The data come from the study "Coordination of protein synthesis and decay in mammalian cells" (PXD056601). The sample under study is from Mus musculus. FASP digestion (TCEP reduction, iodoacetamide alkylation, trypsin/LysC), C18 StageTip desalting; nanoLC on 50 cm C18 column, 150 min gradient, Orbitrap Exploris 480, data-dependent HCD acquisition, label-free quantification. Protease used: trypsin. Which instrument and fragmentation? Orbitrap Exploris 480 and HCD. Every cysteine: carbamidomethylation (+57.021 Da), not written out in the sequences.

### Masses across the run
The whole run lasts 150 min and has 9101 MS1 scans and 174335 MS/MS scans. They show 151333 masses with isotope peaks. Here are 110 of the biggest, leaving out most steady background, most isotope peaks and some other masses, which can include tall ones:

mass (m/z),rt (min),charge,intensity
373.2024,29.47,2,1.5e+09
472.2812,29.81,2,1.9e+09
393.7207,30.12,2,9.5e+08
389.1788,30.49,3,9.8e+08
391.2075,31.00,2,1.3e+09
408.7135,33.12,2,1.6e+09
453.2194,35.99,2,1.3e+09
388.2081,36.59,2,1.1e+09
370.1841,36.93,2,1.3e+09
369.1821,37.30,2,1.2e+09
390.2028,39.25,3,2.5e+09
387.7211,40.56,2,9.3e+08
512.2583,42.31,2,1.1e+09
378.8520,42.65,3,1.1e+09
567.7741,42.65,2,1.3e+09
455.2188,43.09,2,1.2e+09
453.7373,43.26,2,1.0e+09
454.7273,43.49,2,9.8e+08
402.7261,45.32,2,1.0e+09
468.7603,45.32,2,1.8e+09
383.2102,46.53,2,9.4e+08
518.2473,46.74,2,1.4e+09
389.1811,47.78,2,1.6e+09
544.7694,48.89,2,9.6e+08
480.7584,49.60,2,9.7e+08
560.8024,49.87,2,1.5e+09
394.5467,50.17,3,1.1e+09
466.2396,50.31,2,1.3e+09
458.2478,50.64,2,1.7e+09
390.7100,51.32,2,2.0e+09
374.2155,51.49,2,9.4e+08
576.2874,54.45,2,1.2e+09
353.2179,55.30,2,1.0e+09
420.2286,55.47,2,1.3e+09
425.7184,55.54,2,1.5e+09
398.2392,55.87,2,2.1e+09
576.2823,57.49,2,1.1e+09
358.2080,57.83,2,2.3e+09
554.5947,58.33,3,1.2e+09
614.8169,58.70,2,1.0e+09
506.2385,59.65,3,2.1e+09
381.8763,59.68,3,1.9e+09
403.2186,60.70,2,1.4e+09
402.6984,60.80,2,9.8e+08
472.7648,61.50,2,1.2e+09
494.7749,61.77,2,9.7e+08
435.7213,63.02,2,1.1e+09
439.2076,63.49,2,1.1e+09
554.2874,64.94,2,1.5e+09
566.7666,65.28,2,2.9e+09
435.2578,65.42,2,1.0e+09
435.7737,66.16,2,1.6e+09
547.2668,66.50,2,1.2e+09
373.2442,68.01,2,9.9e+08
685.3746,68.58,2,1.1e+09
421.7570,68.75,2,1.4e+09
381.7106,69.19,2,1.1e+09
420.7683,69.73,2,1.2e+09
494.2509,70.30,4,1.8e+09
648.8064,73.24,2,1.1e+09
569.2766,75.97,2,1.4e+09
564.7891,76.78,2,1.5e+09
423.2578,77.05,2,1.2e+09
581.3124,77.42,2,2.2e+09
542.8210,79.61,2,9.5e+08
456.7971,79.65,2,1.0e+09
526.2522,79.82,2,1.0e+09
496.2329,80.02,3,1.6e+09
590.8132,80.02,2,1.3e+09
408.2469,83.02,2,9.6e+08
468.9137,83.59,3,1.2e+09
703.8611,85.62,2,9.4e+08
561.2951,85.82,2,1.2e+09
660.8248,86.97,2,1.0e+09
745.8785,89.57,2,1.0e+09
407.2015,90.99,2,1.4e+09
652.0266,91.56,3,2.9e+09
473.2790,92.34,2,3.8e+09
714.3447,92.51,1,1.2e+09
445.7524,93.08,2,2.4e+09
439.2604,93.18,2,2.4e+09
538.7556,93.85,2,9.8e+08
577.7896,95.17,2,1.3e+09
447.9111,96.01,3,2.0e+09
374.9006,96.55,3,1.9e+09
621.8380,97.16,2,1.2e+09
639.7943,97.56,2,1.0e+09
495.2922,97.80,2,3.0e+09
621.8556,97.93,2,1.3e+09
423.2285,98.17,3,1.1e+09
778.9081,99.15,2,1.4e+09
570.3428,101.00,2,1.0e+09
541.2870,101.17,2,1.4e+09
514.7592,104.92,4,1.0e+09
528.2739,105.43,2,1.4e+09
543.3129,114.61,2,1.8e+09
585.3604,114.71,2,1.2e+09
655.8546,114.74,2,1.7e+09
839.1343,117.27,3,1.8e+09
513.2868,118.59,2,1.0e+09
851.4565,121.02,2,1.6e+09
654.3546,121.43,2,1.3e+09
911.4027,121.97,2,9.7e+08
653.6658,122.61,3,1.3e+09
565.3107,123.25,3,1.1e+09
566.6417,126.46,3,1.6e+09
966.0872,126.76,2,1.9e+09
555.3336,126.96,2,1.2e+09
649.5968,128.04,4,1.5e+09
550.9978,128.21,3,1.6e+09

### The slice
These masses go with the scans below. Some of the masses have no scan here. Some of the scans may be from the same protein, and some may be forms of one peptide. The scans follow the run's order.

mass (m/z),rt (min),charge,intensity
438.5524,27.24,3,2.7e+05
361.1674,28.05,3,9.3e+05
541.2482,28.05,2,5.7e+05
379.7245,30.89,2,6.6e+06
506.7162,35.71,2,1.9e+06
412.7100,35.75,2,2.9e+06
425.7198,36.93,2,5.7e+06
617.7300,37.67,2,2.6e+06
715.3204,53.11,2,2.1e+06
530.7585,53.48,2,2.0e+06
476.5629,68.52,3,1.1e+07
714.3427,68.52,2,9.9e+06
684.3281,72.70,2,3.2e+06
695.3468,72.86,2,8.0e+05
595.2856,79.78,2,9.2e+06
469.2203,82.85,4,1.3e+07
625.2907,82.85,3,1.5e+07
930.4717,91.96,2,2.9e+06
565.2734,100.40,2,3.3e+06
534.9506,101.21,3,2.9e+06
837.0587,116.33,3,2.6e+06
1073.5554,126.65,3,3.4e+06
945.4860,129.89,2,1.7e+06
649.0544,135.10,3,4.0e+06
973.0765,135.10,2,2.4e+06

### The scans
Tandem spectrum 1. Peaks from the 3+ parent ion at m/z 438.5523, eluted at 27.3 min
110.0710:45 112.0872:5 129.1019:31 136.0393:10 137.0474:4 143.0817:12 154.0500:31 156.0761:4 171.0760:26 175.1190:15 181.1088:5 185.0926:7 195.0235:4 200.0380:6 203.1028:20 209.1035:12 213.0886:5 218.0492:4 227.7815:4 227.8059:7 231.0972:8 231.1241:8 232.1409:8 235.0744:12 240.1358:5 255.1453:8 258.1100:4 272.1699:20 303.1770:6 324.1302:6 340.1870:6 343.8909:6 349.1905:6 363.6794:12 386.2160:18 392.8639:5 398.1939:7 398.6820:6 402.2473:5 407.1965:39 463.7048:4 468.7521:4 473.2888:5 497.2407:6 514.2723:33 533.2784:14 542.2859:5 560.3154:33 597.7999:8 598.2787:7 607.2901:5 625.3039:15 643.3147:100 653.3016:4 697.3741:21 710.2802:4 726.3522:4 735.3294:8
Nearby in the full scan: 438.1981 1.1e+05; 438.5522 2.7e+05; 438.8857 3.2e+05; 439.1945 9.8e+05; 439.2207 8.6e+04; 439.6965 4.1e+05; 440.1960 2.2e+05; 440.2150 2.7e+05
Fragment ions: 110.0710: imm(H), 112.0872: imm(R-NH3), 175.1190: y1, 203.1028: a2, 213.0886: b2-H2O, 231.0972: b2, 303.1770: y2, 340.1870: y6-H2O++, 349.1905: y6++, 402.2473: y3, 468.7521: y8-H2O++, 473.2888: y4, 497.2407: b9-H2O++, 533.2784: y9-H2O++, 542.2859: y9++, 560.3154: y5, 597.7999: y10-H2O++, 697.3741: y6
Candidate: TEEEKHSAVQR [almost certain]

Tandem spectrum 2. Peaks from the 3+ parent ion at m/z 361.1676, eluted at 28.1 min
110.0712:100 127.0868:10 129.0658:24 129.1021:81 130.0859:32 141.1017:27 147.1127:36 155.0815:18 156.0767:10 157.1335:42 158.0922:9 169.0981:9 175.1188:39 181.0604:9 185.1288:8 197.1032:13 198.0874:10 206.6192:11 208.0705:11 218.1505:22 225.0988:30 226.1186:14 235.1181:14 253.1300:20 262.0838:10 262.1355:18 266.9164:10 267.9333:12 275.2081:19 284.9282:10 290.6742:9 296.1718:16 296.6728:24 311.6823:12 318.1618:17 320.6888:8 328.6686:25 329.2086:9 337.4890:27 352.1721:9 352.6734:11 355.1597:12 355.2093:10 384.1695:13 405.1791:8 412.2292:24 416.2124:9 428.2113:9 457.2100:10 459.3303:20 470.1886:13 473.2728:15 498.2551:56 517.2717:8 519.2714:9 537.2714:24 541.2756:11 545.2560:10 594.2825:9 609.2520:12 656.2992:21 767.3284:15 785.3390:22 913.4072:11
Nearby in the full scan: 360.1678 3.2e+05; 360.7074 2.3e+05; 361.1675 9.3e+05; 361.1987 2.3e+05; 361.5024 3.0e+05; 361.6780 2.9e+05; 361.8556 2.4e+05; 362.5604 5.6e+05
Fragment ions: 110.0712: imm(H), 129.1021: y1-H2O, 130.0859: y1-NH3, 141.1017: a2, 147.1127: y1, 169.0981: b2, 206.6192: y4++, 218.1505: y2, 226.1186: b3, 262.1355: y5-H2O++, 337.4890: y10+++, 355.1597: p-H2O+++, 355.2093: y3, 384.1695: y7-H2O++, 412.2292: y4, 457.2100: y9++, 470.1886: int PGAED, 541.2756: y5, 656.2992: y6, 767.3284: y7-H2O, 785.3390: y7, 913.4072: y9
Candidate: APGAEDEGHAK [almost certain]

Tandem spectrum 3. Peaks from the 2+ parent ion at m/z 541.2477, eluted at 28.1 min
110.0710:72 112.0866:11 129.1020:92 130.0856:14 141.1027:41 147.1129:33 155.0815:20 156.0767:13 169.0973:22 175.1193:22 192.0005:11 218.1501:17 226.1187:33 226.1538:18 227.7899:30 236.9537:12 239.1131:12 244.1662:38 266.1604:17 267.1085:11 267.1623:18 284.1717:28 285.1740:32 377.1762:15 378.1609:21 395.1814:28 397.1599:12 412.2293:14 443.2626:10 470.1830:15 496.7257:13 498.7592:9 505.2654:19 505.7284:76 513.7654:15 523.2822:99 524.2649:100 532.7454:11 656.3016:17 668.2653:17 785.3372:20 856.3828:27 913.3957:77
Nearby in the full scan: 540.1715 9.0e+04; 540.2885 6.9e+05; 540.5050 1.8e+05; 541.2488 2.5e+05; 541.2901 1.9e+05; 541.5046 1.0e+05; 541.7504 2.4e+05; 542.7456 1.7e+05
Same neutral mass as scan 2, in a different charge state and at about the same time. The peaks in common include scan 2's b2, b3, y1, y2, y4, y6, y7 and y9.
Fragment ions: 110.0710: imm(H), 129.1020: y1-H2O, 130.0856: y1-NH3, 141.1027: a2, 147.1129: y1, 169.0973: b2, 218.1501: y2, 226.1187: b3, 412.2293: y4, 496.7257: y10-H2O++, 505.7284: y10++, 532.7454: p-NH3++, 656.3016: y6, 785.3372: y7, 856.3828: y8, 913.3957: y9
Candidate: APGAEDEGHAK [almost certain]

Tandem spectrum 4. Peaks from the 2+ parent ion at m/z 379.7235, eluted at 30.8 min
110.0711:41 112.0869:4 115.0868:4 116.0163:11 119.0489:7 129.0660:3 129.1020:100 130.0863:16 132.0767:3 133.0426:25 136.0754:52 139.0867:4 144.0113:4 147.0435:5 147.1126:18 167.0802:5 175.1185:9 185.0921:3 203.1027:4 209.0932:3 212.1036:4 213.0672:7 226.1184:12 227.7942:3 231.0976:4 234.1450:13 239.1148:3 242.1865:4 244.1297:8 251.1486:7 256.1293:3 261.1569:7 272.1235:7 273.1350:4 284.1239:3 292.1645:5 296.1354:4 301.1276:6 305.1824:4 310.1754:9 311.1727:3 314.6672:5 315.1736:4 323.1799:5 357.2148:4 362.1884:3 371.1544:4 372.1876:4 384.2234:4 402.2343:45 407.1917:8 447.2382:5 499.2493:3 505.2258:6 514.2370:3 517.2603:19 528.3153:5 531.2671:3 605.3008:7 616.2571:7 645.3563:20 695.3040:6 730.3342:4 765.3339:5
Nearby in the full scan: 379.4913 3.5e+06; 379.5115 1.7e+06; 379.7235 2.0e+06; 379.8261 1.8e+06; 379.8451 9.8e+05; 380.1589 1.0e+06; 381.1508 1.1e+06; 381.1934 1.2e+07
Fragment ions: 129.1020: y1-H2O, 130.0863: y1-NH3, 147.1126: y1, 234.1450: y2, 242.1865: b2, 256.1293: int PAS, 284.1239: int DPA, 305.1824: y3, 314.6672: y6-NH3++, 323.1799: y6++, 357.2148: b3, 371.1544: int DPAS, 384.2234: y4-H2O, 402.2343: y4, 499.2493: y5-H2O, 517.2603: y5, 645.3563: y6
Candidate: IKDPASK [almost certain]

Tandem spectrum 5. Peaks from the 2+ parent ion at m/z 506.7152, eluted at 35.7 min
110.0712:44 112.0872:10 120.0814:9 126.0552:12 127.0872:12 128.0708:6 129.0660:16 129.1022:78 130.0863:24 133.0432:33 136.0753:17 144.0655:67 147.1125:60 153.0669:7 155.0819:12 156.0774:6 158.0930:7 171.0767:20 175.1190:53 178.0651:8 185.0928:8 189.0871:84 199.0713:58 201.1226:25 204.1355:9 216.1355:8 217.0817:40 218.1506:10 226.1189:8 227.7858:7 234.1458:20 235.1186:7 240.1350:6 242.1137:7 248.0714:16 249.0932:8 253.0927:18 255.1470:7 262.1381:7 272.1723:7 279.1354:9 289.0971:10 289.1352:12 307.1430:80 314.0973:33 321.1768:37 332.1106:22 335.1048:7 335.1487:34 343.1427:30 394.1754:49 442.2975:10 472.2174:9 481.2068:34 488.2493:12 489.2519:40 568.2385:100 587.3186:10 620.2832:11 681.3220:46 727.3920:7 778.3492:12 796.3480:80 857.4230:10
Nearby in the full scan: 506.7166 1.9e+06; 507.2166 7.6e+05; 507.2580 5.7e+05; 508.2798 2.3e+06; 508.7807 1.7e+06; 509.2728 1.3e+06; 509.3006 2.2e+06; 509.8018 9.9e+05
Fragment ions: 129.1022: y1-H2O, 130.0863: y1-NH3, 133.0432: imm(C(cam)), 147.1125: y1, 189.0871: a2, 199.0713: b2-H2O, 201.1226: int LS, 216.1355: y2-H2O, 217.0817: b2, 234.1458: y2, 248.0714: int SC, 314.0973: b3-H2O, 321.1768: y3, 332.1106: b3, 481.2068: y4, 568.2385: y5, 681.3220: y6, 796.3480: y7
Candidate: DTDLSCSSK [almost certain]

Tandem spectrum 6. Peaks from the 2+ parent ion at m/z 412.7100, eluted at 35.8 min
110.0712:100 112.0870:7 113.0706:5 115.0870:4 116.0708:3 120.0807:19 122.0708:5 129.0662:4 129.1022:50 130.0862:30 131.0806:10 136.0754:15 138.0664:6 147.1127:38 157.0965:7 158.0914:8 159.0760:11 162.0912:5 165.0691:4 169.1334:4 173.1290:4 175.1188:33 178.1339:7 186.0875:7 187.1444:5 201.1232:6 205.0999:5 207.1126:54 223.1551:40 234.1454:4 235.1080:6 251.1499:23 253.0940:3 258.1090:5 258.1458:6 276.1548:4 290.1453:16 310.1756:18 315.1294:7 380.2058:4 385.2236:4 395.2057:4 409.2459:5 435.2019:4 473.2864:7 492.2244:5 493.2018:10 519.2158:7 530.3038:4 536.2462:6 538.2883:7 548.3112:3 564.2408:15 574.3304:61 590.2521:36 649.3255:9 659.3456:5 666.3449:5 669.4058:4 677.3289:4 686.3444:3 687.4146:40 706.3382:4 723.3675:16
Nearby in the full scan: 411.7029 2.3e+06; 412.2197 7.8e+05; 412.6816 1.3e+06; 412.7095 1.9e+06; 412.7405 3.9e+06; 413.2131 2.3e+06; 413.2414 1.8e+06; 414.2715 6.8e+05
Fragment ions: 129.1022: y1-H2O, 130.0862: y1-NH3, 131.0806: a2, 136.0754: imm(Y), 147.1127: y1, 159.0760: b2, 310.1756: y2, 409.2459: y3, 538.2883: y4, 666.3449: y5, 706.3382: y6-NH3, 723.3675: y6
Candidate: TGQEVYK [almost certain]

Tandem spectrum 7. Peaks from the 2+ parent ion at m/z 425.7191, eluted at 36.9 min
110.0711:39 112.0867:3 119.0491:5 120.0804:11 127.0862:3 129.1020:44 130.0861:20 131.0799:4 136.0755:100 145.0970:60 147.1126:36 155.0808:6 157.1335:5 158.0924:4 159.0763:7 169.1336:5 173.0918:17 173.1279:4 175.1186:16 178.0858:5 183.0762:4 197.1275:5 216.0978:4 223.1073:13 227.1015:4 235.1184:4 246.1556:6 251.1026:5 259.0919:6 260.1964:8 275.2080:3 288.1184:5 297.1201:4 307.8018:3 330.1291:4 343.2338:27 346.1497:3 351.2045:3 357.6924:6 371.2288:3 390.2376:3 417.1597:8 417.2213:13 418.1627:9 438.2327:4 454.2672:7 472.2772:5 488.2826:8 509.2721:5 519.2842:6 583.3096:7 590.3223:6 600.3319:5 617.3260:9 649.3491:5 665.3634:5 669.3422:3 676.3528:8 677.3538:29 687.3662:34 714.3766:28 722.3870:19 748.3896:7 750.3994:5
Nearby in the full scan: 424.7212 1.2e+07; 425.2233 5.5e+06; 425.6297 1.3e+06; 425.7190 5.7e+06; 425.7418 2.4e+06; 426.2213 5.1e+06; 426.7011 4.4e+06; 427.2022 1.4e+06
Fragment ions: 129.1020: y1-H2O, 130.0861: y1-NH3, 136.0755: imm(Y), 147.1126: y1, 223.1073: a2, 251.1026: b2, 343.2338: y3, 454.2672: y4-H2O, 472.2772: y4, 583.3096: y5-NH3, 600.3319: y5, 687.3662: y6
Candidate: YSQEPVK [almost certain]

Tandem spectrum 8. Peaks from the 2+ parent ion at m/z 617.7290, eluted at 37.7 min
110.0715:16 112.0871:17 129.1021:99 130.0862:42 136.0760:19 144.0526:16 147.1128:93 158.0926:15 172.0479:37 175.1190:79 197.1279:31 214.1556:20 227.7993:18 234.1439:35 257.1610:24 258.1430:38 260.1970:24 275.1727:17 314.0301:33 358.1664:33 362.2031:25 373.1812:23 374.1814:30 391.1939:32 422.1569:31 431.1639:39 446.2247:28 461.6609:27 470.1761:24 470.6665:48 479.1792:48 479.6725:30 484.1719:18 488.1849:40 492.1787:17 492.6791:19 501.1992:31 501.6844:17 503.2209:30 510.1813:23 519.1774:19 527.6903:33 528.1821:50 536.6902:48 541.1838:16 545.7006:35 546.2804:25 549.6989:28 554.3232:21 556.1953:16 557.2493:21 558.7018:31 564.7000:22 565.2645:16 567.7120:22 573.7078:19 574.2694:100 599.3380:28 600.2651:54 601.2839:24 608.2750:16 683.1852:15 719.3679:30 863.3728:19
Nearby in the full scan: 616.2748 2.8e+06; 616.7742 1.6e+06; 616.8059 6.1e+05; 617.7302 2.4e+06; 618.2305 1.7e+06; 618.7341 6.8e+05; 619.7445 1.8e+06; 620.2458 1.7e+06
Fragment ions: no assignments
Candidate: unassigned

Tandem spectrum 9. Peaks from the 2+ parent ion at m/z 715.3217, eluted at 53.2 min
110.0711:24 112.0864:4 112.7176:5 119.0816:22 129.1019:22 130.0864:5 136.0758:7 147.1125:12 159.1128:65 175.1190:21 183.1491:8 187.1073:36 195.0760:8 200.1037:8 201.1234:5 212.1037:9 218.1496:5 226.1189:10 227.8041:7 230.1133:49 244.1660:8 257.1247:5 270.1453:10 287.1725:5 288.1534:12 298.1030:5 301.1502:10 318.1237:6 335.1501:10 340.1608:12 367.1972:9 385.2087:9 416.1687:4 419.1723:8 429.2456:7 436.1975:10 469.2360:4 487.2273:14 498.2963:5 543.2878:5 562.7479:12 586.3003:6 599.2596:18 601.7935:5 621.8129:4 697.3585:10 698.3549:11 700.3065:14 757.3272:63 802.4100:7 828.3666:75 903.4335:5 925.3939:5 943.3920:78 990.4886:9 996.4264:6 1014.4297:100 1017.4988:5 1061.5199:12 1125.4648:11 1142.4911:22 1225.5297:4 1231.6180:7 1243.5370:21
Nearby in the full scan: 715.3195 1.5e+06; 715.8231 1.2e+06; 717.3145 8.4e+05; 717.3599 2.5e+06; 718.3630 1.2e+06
Fragment ions: 112.0864: imm(R-NH3), 136.0758: imm(Y), 159.1128: a2, 175.1190: y1, 187.1073: b2, 200.1037: int QA, 201.1234: int VT, 212.1037: int TQ-H2O, 230.1133: int TQ, 270.1453: b3-H2O, 288.1534: b3, 301.1502: int TQA, 318.1237: y2-NH3, 335.1501: y2, 419.1723: y3-NH3, 436.1975: y3, 469.2360: b5-H2O, 562.7479: y10-H2O++, 599.2596: y4, 700.3065: y5, 757.3272: y6, 828.3666: y7, 943.3920: y8, 996.4264: y9-H2O, 1014.4297: y9, 1125.4648: y10-NH3, 1142.4911: y10, 1225.5297: y11-H2O, 1243.5370: y11
Candidate: SVTQADAGTYTCR [almost certain]

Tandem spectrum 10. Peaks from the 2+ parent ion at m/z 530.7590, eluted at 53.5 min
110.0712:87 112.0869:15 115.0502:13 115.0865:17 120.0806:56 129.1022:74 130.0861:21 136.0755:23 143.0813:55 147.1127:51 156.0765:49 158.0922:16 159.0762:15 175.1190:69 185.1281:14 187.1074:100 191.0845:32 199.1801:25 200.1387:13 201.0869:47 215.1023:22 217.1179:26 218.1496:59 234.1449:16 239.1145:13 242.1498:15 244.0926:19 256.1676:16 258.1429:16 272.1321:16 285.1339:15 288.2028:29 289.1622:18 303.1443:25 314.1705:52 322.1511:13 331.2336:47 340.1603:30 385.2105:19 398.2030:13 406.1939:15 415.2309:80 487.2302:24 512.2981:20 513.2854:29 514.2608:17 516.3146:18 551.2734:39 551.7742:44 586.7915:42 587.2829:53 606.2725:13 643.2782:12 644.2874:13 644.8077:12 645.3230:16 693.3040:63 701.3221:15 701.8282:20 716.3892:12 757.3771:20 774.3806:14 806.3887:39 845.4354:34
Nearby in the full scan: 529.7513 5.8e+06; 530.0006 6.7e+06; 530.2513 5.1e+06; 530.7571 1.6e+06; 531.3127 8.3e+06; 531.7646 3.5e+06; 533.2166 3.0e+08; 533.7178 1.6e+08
Fragment ions: 129.1022: y1-H2O, 130.0861: y1-NH3, 147.1127: y1, 187.1074: y2-NH3, 191.0845: a2, 398.2030: y4-NH3, 415.2309: y4
Candidate: SMNEAIPNGK [about even]
Probably co-isolated: AAIISAEGDSK [z=2] - 143.0813: b2, 234.1449: y2, 256.1676: b3, 406.1939: y4, 606.2725: y6, 693.3040: y7, 806.3887: y8

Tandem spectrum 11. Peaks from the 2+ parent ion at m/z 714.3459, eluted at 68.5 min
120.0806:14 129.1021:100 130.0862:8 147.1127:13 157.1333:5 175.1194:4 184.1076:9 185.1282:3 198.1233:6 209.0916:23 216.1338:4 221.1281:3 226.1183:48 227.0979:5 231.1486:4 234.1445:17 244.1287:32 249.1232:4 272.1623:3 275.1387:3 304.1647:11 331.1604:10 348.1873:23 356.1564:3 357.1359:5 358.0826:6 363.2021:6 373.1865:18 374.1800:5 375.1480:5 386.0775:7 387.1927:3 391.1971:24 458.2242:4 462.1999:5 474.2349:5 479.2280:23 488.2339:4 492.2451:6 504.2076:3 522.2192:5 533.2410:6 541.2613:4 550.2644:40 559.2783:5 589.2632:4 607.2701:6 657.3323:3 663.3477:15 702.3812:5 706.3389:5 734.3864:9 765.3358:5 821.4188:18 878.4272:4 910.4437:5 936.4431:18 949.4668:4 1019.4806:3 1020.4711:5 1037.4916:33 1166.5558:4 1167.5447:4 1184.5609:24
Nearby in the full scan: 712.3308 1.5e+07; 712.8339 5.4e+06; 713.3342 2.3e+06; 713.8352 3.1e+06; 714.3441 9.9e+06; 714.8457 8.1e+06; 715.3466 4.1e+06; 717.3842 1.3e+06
Fragment ions: 120.0806: imm(F), 129.1021: y1-H2O, 130.0862: y1-NH3, 147.1127: y1, 157.1333: int AI-CO, 185.1282: int AI, 216.1338: a2, 221.1281: int FT-CO, 226.1183: b2-H2O, 234.1445: y2, 244.1287: b2, 249.1232: int FT, 272.1623: int SAI, 331.1604: y3-NH3, 348.1873: y3, 363.2021: a3, 373.1865: b3-H2O, 375.1480: int TDSA, 391.1971: b3, 462.1999: y4-NH3, 474.2349: b4-H2O, 479.2280: y4, 492.2451: b4, 533.2410: y5-NH3, 550.2644: y5, 589.2632: b5-H2O, 607.2701: b5, 663.3477: y6, 734.3864: y7, 765.3358: b7, 821.4188: y8, 878.4272: b8, 936.4431: y9, 949.4668: b9, 1019.4806: y10-H2O, 1020.4711: y10-NH3, 1037.4916: y10, 1166.5558: y11-H2O, 1184.5609: y11
Candidate: DKFTDSAIAMNSK [almost certain]

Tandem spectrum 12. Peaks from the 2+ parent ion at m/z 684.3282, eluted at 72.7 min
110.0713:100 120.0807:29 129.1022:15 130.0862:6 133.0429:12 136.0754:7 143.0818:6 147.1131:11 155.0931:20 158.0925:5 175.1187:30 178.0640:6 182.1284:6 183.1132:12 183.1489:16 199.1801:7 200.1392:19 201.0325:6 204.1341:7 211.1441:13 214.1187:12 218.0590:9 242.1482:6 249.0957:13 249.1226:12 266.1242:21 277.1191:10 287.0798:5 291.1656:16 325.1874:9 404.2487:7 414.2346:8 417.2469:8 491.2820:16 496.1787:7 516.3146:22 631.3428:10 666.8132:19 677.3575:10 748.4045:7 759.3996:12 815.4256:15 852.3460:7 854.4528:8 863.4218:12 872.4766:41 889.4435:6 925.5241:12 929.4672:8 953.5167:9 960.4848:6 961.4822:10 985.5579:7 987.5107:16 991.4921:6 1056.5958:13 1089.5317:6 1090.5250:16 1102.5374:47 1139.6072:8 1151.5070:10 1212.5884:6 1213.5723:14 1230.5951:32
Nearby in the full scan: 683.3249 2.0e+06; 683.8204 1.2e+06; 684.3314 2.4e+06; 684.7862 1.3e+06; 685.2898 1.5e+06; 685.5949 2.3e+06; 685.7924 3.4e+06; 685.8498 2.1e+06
Fragment ions: 110.0713: imm(H), 158.0925: y1-NH3, 175.1187: y1, 242.1482: int LQ, 249.0957: b2-NH3, 266.1242: b2, 417.2469: y3, 496.1787: b4, 516.3146: y4, 631.3428: y5, 759.3996: y6, 852.3460: b7, 872.4766: y7, 987.5107: y8, 1102.5374: y9, 1212.5884: y10-H2O, 1213.5723: y10-NH3, 1230.5951: y10
Candidate: HQDDLQDVIER [almost certain]

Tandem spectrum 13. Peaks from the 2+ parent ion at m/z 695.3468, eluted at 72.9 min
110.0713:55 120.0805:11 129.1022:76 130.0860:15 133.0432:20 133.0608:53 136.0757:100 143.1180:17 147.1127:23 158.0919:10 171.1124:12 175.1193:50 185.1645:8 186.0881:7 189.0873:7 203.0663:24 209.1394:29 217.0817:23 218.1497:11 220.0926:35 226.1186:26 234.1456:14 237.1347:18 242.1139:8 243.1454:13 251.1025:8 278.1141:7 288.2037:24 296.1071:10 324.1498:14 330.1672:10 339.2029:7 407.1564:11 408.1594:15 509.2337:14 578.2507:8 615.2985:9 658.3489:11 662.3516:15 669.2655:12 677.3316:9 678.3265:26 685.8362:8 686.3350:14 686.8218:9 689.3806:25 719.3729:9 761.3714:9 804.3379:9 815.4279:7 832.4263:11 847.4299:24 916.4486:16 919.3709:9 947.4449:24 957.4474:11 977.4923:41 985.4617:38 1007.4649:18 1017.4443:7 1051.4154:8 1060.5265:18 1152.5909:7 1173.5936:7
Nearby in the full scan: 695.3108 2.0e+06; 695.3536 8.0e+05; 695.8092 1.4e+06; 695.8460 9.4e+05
Fragment ions: 158.0919: y1-NH3, 175.1193: y1, 189.0873: a2, 217.0817: b2, 330.1672: b3, 686.3350: p-H2O++, 761.3714: y6, 832.4263: y7, 947.4449: y8, 1060.5265: y9
Candidate: SEILDAQETEVR [almost certain]
Probably co-isolated: LPQPPEGQCYSN [z=2] - 133.0608: y1, 220.0926: y2, 339.2029: b3, 662.3516: b6, 719.3729: b7, 847.4299: b8, 1007.4649: b9, 1051.4154: y9

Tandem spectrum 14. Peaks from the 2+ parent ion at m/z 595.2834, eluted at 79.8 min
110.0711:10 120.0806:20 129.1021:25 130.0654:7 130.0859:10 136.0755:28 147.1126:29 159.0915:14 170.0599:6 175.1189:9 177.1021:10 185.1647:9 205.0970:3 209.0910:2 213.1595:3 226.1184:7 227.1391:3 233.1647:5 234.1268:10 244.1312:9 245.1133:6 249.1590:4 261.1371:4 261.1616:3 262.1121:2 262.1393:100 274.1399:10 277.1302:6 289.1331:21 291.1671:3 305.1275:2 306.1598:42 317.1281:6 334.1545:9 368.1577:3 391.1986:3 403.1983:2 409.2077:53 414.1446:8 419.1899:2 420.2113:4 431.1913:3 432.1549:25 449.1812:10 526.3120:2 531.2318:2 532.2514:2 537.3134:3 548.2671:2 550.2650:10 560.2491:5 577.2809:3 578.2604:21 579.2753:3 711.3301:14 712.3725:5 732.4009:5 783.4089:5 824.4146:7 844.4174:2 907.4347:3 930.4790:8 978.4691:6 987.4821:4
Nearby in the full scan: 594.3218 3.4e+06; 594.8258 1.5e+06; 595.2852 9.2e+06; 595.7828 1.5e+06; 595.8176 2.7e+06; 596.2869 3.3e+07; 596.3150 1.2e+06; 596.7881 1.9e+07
Fragment ions: no assignments
Candidate: unidentified

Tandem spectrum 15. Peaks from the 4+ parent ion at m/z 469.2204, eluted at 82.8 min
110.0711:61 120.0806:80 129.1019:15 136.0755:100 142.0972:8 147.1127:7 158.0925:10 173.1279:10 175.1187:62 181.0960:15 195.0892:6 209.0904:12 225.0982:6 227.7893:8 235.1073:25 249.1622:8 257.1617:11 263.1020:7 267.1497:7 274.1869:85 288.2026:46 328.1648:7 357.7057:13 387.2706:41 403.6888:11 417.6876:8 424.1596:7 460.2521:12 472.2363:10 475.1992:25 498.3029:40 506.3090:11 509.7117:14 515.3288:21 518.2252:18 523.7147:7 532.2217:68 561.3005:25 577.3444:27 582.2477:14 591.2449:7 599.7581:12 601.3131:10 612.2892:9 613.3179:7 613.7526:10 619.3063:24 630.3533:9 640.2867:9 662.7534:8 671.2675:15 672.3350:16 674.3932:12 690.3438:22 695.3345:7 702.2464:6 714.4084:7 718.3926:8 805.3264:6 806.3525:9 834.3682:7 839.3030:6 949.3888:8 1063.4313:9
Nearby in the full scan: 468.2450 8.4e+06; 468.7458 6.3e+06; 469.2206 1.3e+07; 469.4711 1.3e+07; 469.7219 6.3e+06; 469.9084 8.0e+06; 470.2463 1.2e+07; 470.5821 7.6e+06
Fragment ions: 110.0711: imm(H), 120.0806: imm(F), 136.0755: imm(Y), 158.0925: y1-NH3, 175.1187: y1, 195.0892: int HG, 209.0904: b2-H2O, 257.1617: y2-NH3, 274.1869: y2, 387.2706: y3, 417.6876: b7-H2O++, 424.1596: int GHDN, 475.1992: b8-H2O++, 498.3029: y4-NH3, 515.3288: y4, 532.2217: b9-H2O++, 613.7526: b10-H2O++, 630.3533: y5, 640.2867: b5-H2O, 671.2675: b11-H2O++, 834.3682: b7-H2O, 949.3888: b8-H2O, 1063.4313: b9-H2O
Candidate: EPFFHGHDNYDQLVR [highly likely]
Probably co-isolated: KLDDFVETGDIR [z=3] - 288.2026: y2, 460.2521: y4, 472.2363: b4, 561.3005: y5, 619.3063: b5, 690.3438: y6

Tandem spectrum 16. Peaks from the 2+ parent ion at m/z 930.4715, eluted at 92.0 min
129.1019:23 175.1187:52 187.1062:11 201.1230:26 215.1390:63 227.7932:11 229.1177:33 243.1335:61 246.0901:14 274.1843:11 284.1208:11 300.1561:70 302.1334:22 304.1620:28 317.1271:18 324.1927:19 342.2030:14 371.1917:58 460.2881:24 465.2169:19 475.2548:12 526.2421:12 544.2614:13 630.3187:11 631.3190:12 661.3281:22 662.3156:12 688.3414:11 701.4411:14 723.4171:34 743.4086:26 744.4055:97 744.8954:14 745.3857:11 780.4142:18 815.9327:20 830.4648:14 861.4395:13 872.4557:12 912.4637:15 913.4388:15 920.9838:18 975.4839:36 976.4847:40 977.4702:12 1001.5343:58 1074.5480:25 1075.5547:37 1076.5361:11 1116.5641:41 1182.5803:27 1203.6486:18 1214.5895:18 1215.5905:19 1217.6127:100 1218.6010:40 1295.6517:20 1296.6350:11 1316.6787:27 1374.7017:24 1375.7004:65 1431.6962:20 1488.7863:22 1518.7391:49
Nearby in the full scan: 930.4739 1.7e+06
Fragment ions: 175.1187: y1, 215.1390: a2, 243.1335: b2, 274.1843: y2, 302.1334: int VSD, 324.1927: b3-H2O, 342.2030: b3, 371.1917: int EQL, 460.2881: y4, 544.2614: b5, 830.4648: y7, 1001.5343: y9, 1116.5641: y10, 1217.6127: y11, 1316.6787: y12, 1431.6962: y13, 1518.7391: y14
Candidate: EIVSDVTDGNEQLSVVR [almost certain]

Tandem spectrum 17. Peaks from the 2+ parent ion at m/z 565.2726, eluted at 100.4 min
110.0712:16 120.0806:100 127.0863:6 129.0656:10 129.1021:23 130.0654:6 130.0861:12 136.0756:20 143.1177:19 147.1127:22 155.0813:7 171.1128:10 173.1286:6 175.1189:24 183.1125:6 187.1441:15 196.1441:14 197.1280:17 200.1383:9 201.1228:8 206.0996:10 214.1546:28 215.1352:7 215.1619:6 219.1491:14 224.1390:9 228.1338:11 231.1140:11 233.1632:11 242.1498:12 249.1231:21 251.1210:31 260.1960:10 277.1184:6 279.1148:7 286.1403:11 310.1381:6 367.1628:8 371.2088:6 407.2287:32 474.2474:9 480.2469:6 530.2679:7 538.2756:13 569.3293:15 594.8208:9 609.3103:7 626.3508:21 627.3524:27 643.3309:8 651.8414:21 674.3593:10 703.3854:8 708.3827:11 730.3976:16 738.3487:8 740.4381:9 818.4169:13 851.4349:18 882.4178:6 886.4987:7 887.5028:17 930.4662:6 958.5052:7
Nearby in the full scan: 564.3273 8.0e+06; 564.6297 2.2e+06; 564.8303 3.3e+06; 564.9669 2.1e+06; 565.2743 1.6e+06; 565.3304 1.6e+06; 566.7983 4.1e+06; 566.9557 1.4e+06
Fragment ions: 120.0806: imm(F), 129.1021: y1-H2O, 130.0861: y1-NH3, 136.0756: imm(Y), 147.1127: y1, 251.1210: a2, 279.1148: b2, 407.2287: y3, 538.2756: y4, 609.3103: y5, 738.3487: y6, 851.4349: y7
Candidate: MFLEAMPYK [almost certain]

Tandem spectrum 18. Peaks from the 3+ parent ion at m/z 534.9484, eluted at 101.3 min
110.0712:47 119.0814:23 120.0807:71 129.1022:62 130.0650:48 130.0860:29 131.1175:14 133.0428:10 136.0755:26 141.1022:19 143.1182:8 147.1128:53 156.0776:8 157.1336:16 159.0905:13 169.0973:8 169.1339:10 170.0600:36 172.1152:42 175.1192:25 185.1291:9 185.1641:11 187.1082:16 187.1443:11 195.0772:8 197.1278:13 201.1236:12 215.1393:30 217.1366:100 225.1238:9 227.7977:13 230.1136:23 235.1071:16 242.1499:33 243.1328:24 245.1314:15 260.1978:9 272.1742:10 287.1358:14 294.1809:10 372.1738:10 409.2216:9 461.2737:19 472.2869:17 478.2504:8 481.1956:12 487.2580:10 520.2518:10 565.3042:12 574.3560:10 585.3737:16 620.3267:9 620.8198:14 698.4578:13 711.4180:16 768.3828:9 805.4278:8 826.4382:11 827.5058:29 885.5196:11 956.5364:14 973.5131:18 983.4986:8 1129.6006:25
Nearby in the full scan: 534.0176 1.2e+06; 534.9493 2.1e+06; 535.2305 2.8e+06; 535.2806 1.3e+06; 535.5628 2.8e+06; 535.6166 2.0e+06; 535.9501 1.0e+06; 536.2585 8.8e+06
Fragment ions: 110.0712: imm(H), 120.0807: imm(F), 129.1022: y1-H2O, 130.0860: y1-NH3, 147.1128: y1, 217.1366: a2, 245.1314: b2, 260.1978: y2, 287.1358: int TQG, 461.2737: y4, 478.2504: y8-H2O++, 487.2580: y8++, 565.3042: y10++, 574.3560: y5, 620.3267: y11-H2O++, 620.8198: y11-NH3++, 711.4180: y6, 826.4382: y7, 973.5131: y8, 1129.6006: y10
Candidate: MLTQGVFDHLSNLK [almost certain]

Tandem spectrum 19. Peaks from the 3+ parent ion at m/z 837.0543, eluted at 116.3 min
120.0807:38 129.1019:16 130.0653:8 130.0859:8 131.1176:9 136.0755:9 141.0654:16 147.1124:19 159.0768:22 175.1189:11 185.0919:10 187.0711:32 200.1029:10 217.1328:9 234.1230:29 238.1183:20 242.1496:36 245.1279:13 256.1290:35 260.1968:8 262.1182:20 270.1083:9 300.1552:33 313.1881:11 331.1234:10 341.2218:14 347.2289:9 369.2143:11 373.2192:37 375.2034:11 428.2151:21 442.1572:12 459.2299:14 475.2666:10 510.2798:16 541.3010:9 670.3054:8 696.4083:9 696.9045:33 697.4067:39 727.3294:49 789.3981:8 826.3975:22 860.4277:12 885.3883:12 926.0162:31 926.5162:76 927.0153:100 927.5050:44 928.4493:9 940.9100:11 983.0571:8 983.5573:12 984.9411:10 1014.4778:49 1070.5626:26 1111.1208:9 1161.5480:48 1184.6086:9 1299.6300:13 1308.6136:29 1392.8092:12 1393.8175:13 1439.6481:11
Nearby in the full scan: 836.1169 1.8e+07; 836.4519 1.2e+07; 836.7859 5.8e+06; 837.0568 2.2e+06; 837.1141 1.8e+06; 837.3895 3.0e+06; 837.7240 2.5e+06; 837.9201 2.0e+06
Fragment ions: 120.0807: imm(F), 159.0768: a2, 175.1189: y1, 187.0711: b2, 300.1552: b3, 313.1881: int ALQ, 331.1234: int TND, 373.2192: y3, 428.2151: b4, 510.2798: y4, 541.3010: b5, 670.3054: y5, 727.3294: y6, 826.3975: y7, 885.3883: y15++, 940.9100: y16-NH3++, 984.9411: y17++, 1014.4778: y9, 1161.5480: y10, 1308.6136: y11, 1439.6481: y12
Candidate: DALQLAQTNDMFFSTVGCHPTR [almost certain]

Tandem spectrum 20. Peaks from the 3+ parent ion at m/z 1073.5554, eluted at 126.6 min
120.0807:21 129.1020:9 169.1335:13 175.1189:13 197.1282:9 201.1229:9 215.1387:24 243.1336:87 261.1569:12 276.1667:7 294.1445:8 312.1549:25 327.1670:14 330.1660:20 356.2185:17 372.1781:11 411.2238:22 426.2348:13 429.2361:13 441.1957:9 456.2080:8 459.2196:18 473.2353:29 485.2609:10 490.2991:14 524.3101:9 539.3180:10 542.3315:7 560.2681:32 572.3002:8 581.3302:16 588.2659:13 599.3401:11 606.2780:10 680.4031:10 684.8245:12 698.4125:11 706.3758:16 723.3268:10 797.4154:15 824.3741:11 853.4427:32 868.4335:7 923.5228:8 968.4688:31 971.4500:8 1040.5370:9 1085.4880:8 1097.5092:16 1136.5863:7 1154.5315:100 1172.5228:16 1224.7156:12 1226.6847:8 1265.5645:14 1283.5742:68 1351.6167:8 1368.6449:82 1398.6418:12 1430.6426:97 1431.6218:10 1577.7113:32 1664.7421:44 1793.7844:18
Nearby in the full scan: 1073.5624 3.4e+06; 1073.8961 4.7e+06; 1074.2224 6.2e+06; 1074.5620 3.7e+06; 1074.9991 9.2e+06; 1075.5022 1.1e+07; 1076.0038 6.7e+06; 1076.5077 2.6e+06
Fragment ions: 120.0807: imm(F), 129.1020: y1-H2O, 169.1335: int PV-CO, 197.1282: int PV, 201.1229: a2, 261.1569: y2, 312.1549: b3-H2O, 327.1670: int PTQ, 330.1660: b3, 411.2238: b4-H2O, 426.2348: int PTQV, 429.2361: b4, 456.2080: y4-NH3, 473.2353: y4, 524.3101: b5-H2O, 539.3180: int PTQVL, 560.2681: y5, 581.3302: b6-H2O, 599.3401: b6, 680.4031: b7-H2O, 684.8245: y12++, 698.4125: b7, 723.3268: y6, 824.3741: y7, 923.5228: b10-H2O, 971.4500: y8, 1040.5370: y19++, 1085.4880: y9, 1172.5228: y10, 1351.6167: y12-NH3, 1368.6449: y12
Candidate: EVTVLGVATAPTQVLSNGIPVSNFTYSPDNK [highly likely]

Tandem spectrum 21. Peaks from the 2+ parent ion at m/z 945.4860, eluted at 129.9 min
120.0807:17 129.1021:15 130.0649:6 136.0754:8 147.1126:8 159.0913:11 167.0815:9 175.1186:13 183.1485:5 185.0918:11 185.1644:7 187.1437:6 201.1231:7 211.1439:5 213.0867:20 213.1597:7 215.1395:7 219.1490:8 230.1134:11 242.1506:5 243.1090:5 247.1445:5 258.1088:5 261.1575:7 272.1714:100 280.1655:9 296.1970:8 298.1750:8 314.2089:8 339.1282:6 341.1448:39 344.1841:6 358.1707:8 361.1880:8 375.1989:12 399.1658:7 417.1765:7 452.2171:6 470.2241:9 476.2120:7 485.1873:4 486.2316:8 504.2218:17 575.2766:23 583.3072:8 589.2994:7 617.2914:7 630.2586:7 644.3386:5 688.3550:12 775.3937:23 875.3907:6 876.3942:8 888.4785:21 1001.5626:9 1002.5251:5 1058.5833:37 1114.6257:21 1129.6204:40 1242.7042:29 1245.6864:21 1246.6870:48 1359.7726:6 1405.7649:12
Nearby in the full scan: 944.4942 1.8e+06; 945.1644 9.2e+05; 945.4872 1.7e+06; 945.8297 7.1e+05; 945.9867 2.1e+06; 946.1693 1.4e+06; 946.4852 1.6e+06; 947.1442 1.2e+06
Fragment ions: 129.1021: y1-H2O, 136.0754: imm(Y), 147.1126: y1, 242.1506: int LAG, 261.1575: y2, 296.1970: int LLS-H2O, 314.2089: int LLS, 339.1282: b4-H2O, 341.1448: int PDQ, 358.1707: y3-NH3, 375.1989: y3, 486.2316: y4-H2O, 575.2766: y5, 617.2914: int PDQYL, 688.3550: y6, 775.3937: y7, 888.4785: y8, 1001.5626: y9, 1058.5833: y10, 1129.6204: y11, 1242.7042: y12, 1405.7649: y13
Candidate: GSPDQYLAGLLSLAENNK [almost certain]

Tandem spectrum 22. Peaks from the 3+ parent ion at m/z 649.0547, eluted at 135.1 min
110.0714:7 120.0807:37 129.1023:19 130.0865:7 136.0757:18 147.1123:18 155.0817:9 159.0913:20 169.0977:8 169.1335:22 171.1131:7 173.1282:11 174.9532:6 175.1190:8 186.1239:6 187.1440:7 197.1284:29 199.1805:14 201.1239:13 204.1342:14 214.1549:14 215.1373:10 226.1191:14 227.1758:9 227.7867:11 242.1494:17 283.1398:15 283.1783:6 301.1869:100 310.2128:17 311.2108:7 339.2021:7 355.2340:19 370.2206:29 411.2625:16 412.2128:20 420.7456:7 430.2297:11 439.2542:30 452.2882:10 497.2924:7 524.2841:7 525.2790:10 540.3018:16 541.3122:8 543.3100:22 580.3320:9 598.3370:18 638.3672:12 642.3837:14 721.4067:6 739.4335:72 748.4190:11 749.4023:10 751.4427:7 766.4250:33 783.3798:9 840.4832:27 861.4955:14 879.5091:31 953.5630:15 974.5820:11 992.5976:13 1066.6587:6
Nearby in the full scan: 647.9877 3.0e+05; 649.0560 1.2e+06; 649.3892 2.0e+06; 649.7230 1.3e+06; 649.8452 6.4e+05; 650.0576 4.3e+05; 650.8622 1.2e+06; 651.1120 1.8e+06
Fragment ions: 129.1023: y1-H2O, 130.0865: y1-NH3, 147.1123: y1, 155.0817: int GP, 159.0913: imm(W), 169.0977: int PA, 169.1335: int PV-CO, 186.1239: y2-H2O, 187.1440: int IT-CO, 197.1284: int PV, 199.1805: int LL-CO, 204.1342: y2, 214.1549: a2, 215.1373: int IT, 226.1191: int GPA, 227.1758: int LL, 242.1494: b2, 283.1783: y3-H2O, 301.1869: y3, 310.2128: int PVL, 339.2021: int GPAL, 355.2340: b3, 370.2206: y7++, 411.2625: int ITPV, 420.7456: y8++, 430.2297: y4, 439.2542: int PVLE, 524.2841: b4-NH3, 541.3122: b4, 543.3100: y5, 580.3320: b5-H2O, 598.3370: b5, 642.3837: y6, 739.4335: y7, 748.4190: b7-H2O, 749.4023: b7-NH3, 766.4250: b7, 840.4832: y8, 861.4955: b8-H2O, 879.5091: b8, 953.5630: y9, 974.5820: b9-H2O, 992.5976: b9, 1066.6587: y10
Candidate: QLLWGPALLITPVLEPGK [almost certain]

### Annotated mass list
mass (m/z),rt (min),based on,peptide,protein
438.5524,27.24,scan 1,TEEEKHSAVQR,Atxn2l
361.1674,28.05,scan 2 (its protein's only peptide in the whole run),APGAEDEGHAK,Wdr53 (rests on one peptide)
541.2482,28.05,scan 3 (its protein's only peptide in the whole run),APGAEDEGHAK,Wdr53 (rests on one peptide)
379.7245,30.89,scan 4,IKDPASK,Gaa
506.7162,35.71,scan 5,DTDLSCSSK,Ehbp1l1
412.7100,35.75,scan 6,TGQEVYK,Rabgef1
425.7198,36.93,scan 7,YSQEPVK,Utp15
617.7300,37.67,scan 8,no label,-
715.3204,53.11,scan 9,SVTQADAGTYTCR,Kirrel1
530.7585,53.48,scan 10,SMNEAIPNGK (uncertain),"Kirrel1, if the peptide is right"
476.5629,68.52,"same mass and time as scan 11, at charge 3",DKFTDSAIAMNSK,Atxn2l
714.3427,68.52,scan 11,DKFTDSAIAMNSK,Atxn2l
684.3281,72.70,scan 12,HQDDLQDVIER,Tatdn1
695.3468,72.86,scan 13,SEILDAQETEVR,Ehbp1l1
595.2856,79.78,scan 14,no label,-
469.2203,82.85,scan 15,EPFFHGHDNYDQLVR,Csnk2a1
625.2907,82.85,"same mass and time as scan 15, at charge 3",EPFFHGHDNYDQLVR,Csnk2a1
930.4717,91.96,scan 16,EIVSDVTDGNEQLSVVR,Eml3
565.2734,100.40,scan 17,MFLEAMPYK,Rabgef1
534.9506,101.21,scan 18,MLTQGVFDHLSNLK,Flrt2
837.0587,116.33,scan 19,DALQLAQTNDMFFSTVGCHPTR,Tatdn1
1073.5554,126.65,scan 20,EVTVLGVATAPTQVLSNGIPVSNFTYSPDNK,Gaa
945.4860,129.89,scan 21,GSPDQYLAGLLSLAENNK,Tatdn1
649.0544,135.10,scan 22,QLLWGPALLITPVLEPGK,Gaa
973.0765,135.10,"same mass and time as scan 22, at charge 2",QLLWGPALLITPVLEPGK,Gaa

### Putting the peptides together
- Scans 1 and 11: 2 peptides of Ataxin-2-like protein (Atxn2l, Q7TQH0). These scans cover residues 204-216 and 320-330 of its 1049 residues.
- Scans 4, 20 and 22: 3 peptides of Lysosomal alpha-glucosidase (Gaa, P70699). These scans cover residues 183-189, 743-760 and 904-934 of its 953 residues.
- Scans 5 and 13: 2 peptides of EH domain-binding protein 1-like protein 1 (Ehbp1l1, Q99MS7). These scans cover residues 989-1000 and 1385-1393 of its 1716 residues.
- Scans 6 and 17: 2 peptides of Rab5 GDP/GTP exchange factor (Rabgef1, Q9JM13). These scans cover residues 152-158 and 162-170 of its 491 residues.
- Scans 12, 19 and 21: 3 peptides of Deoxyribonuclease TATDN1 (Tatdn1, Q6P8M1). These scans cover residues 28-38, 59-80 and 87-104 of its 295 residues.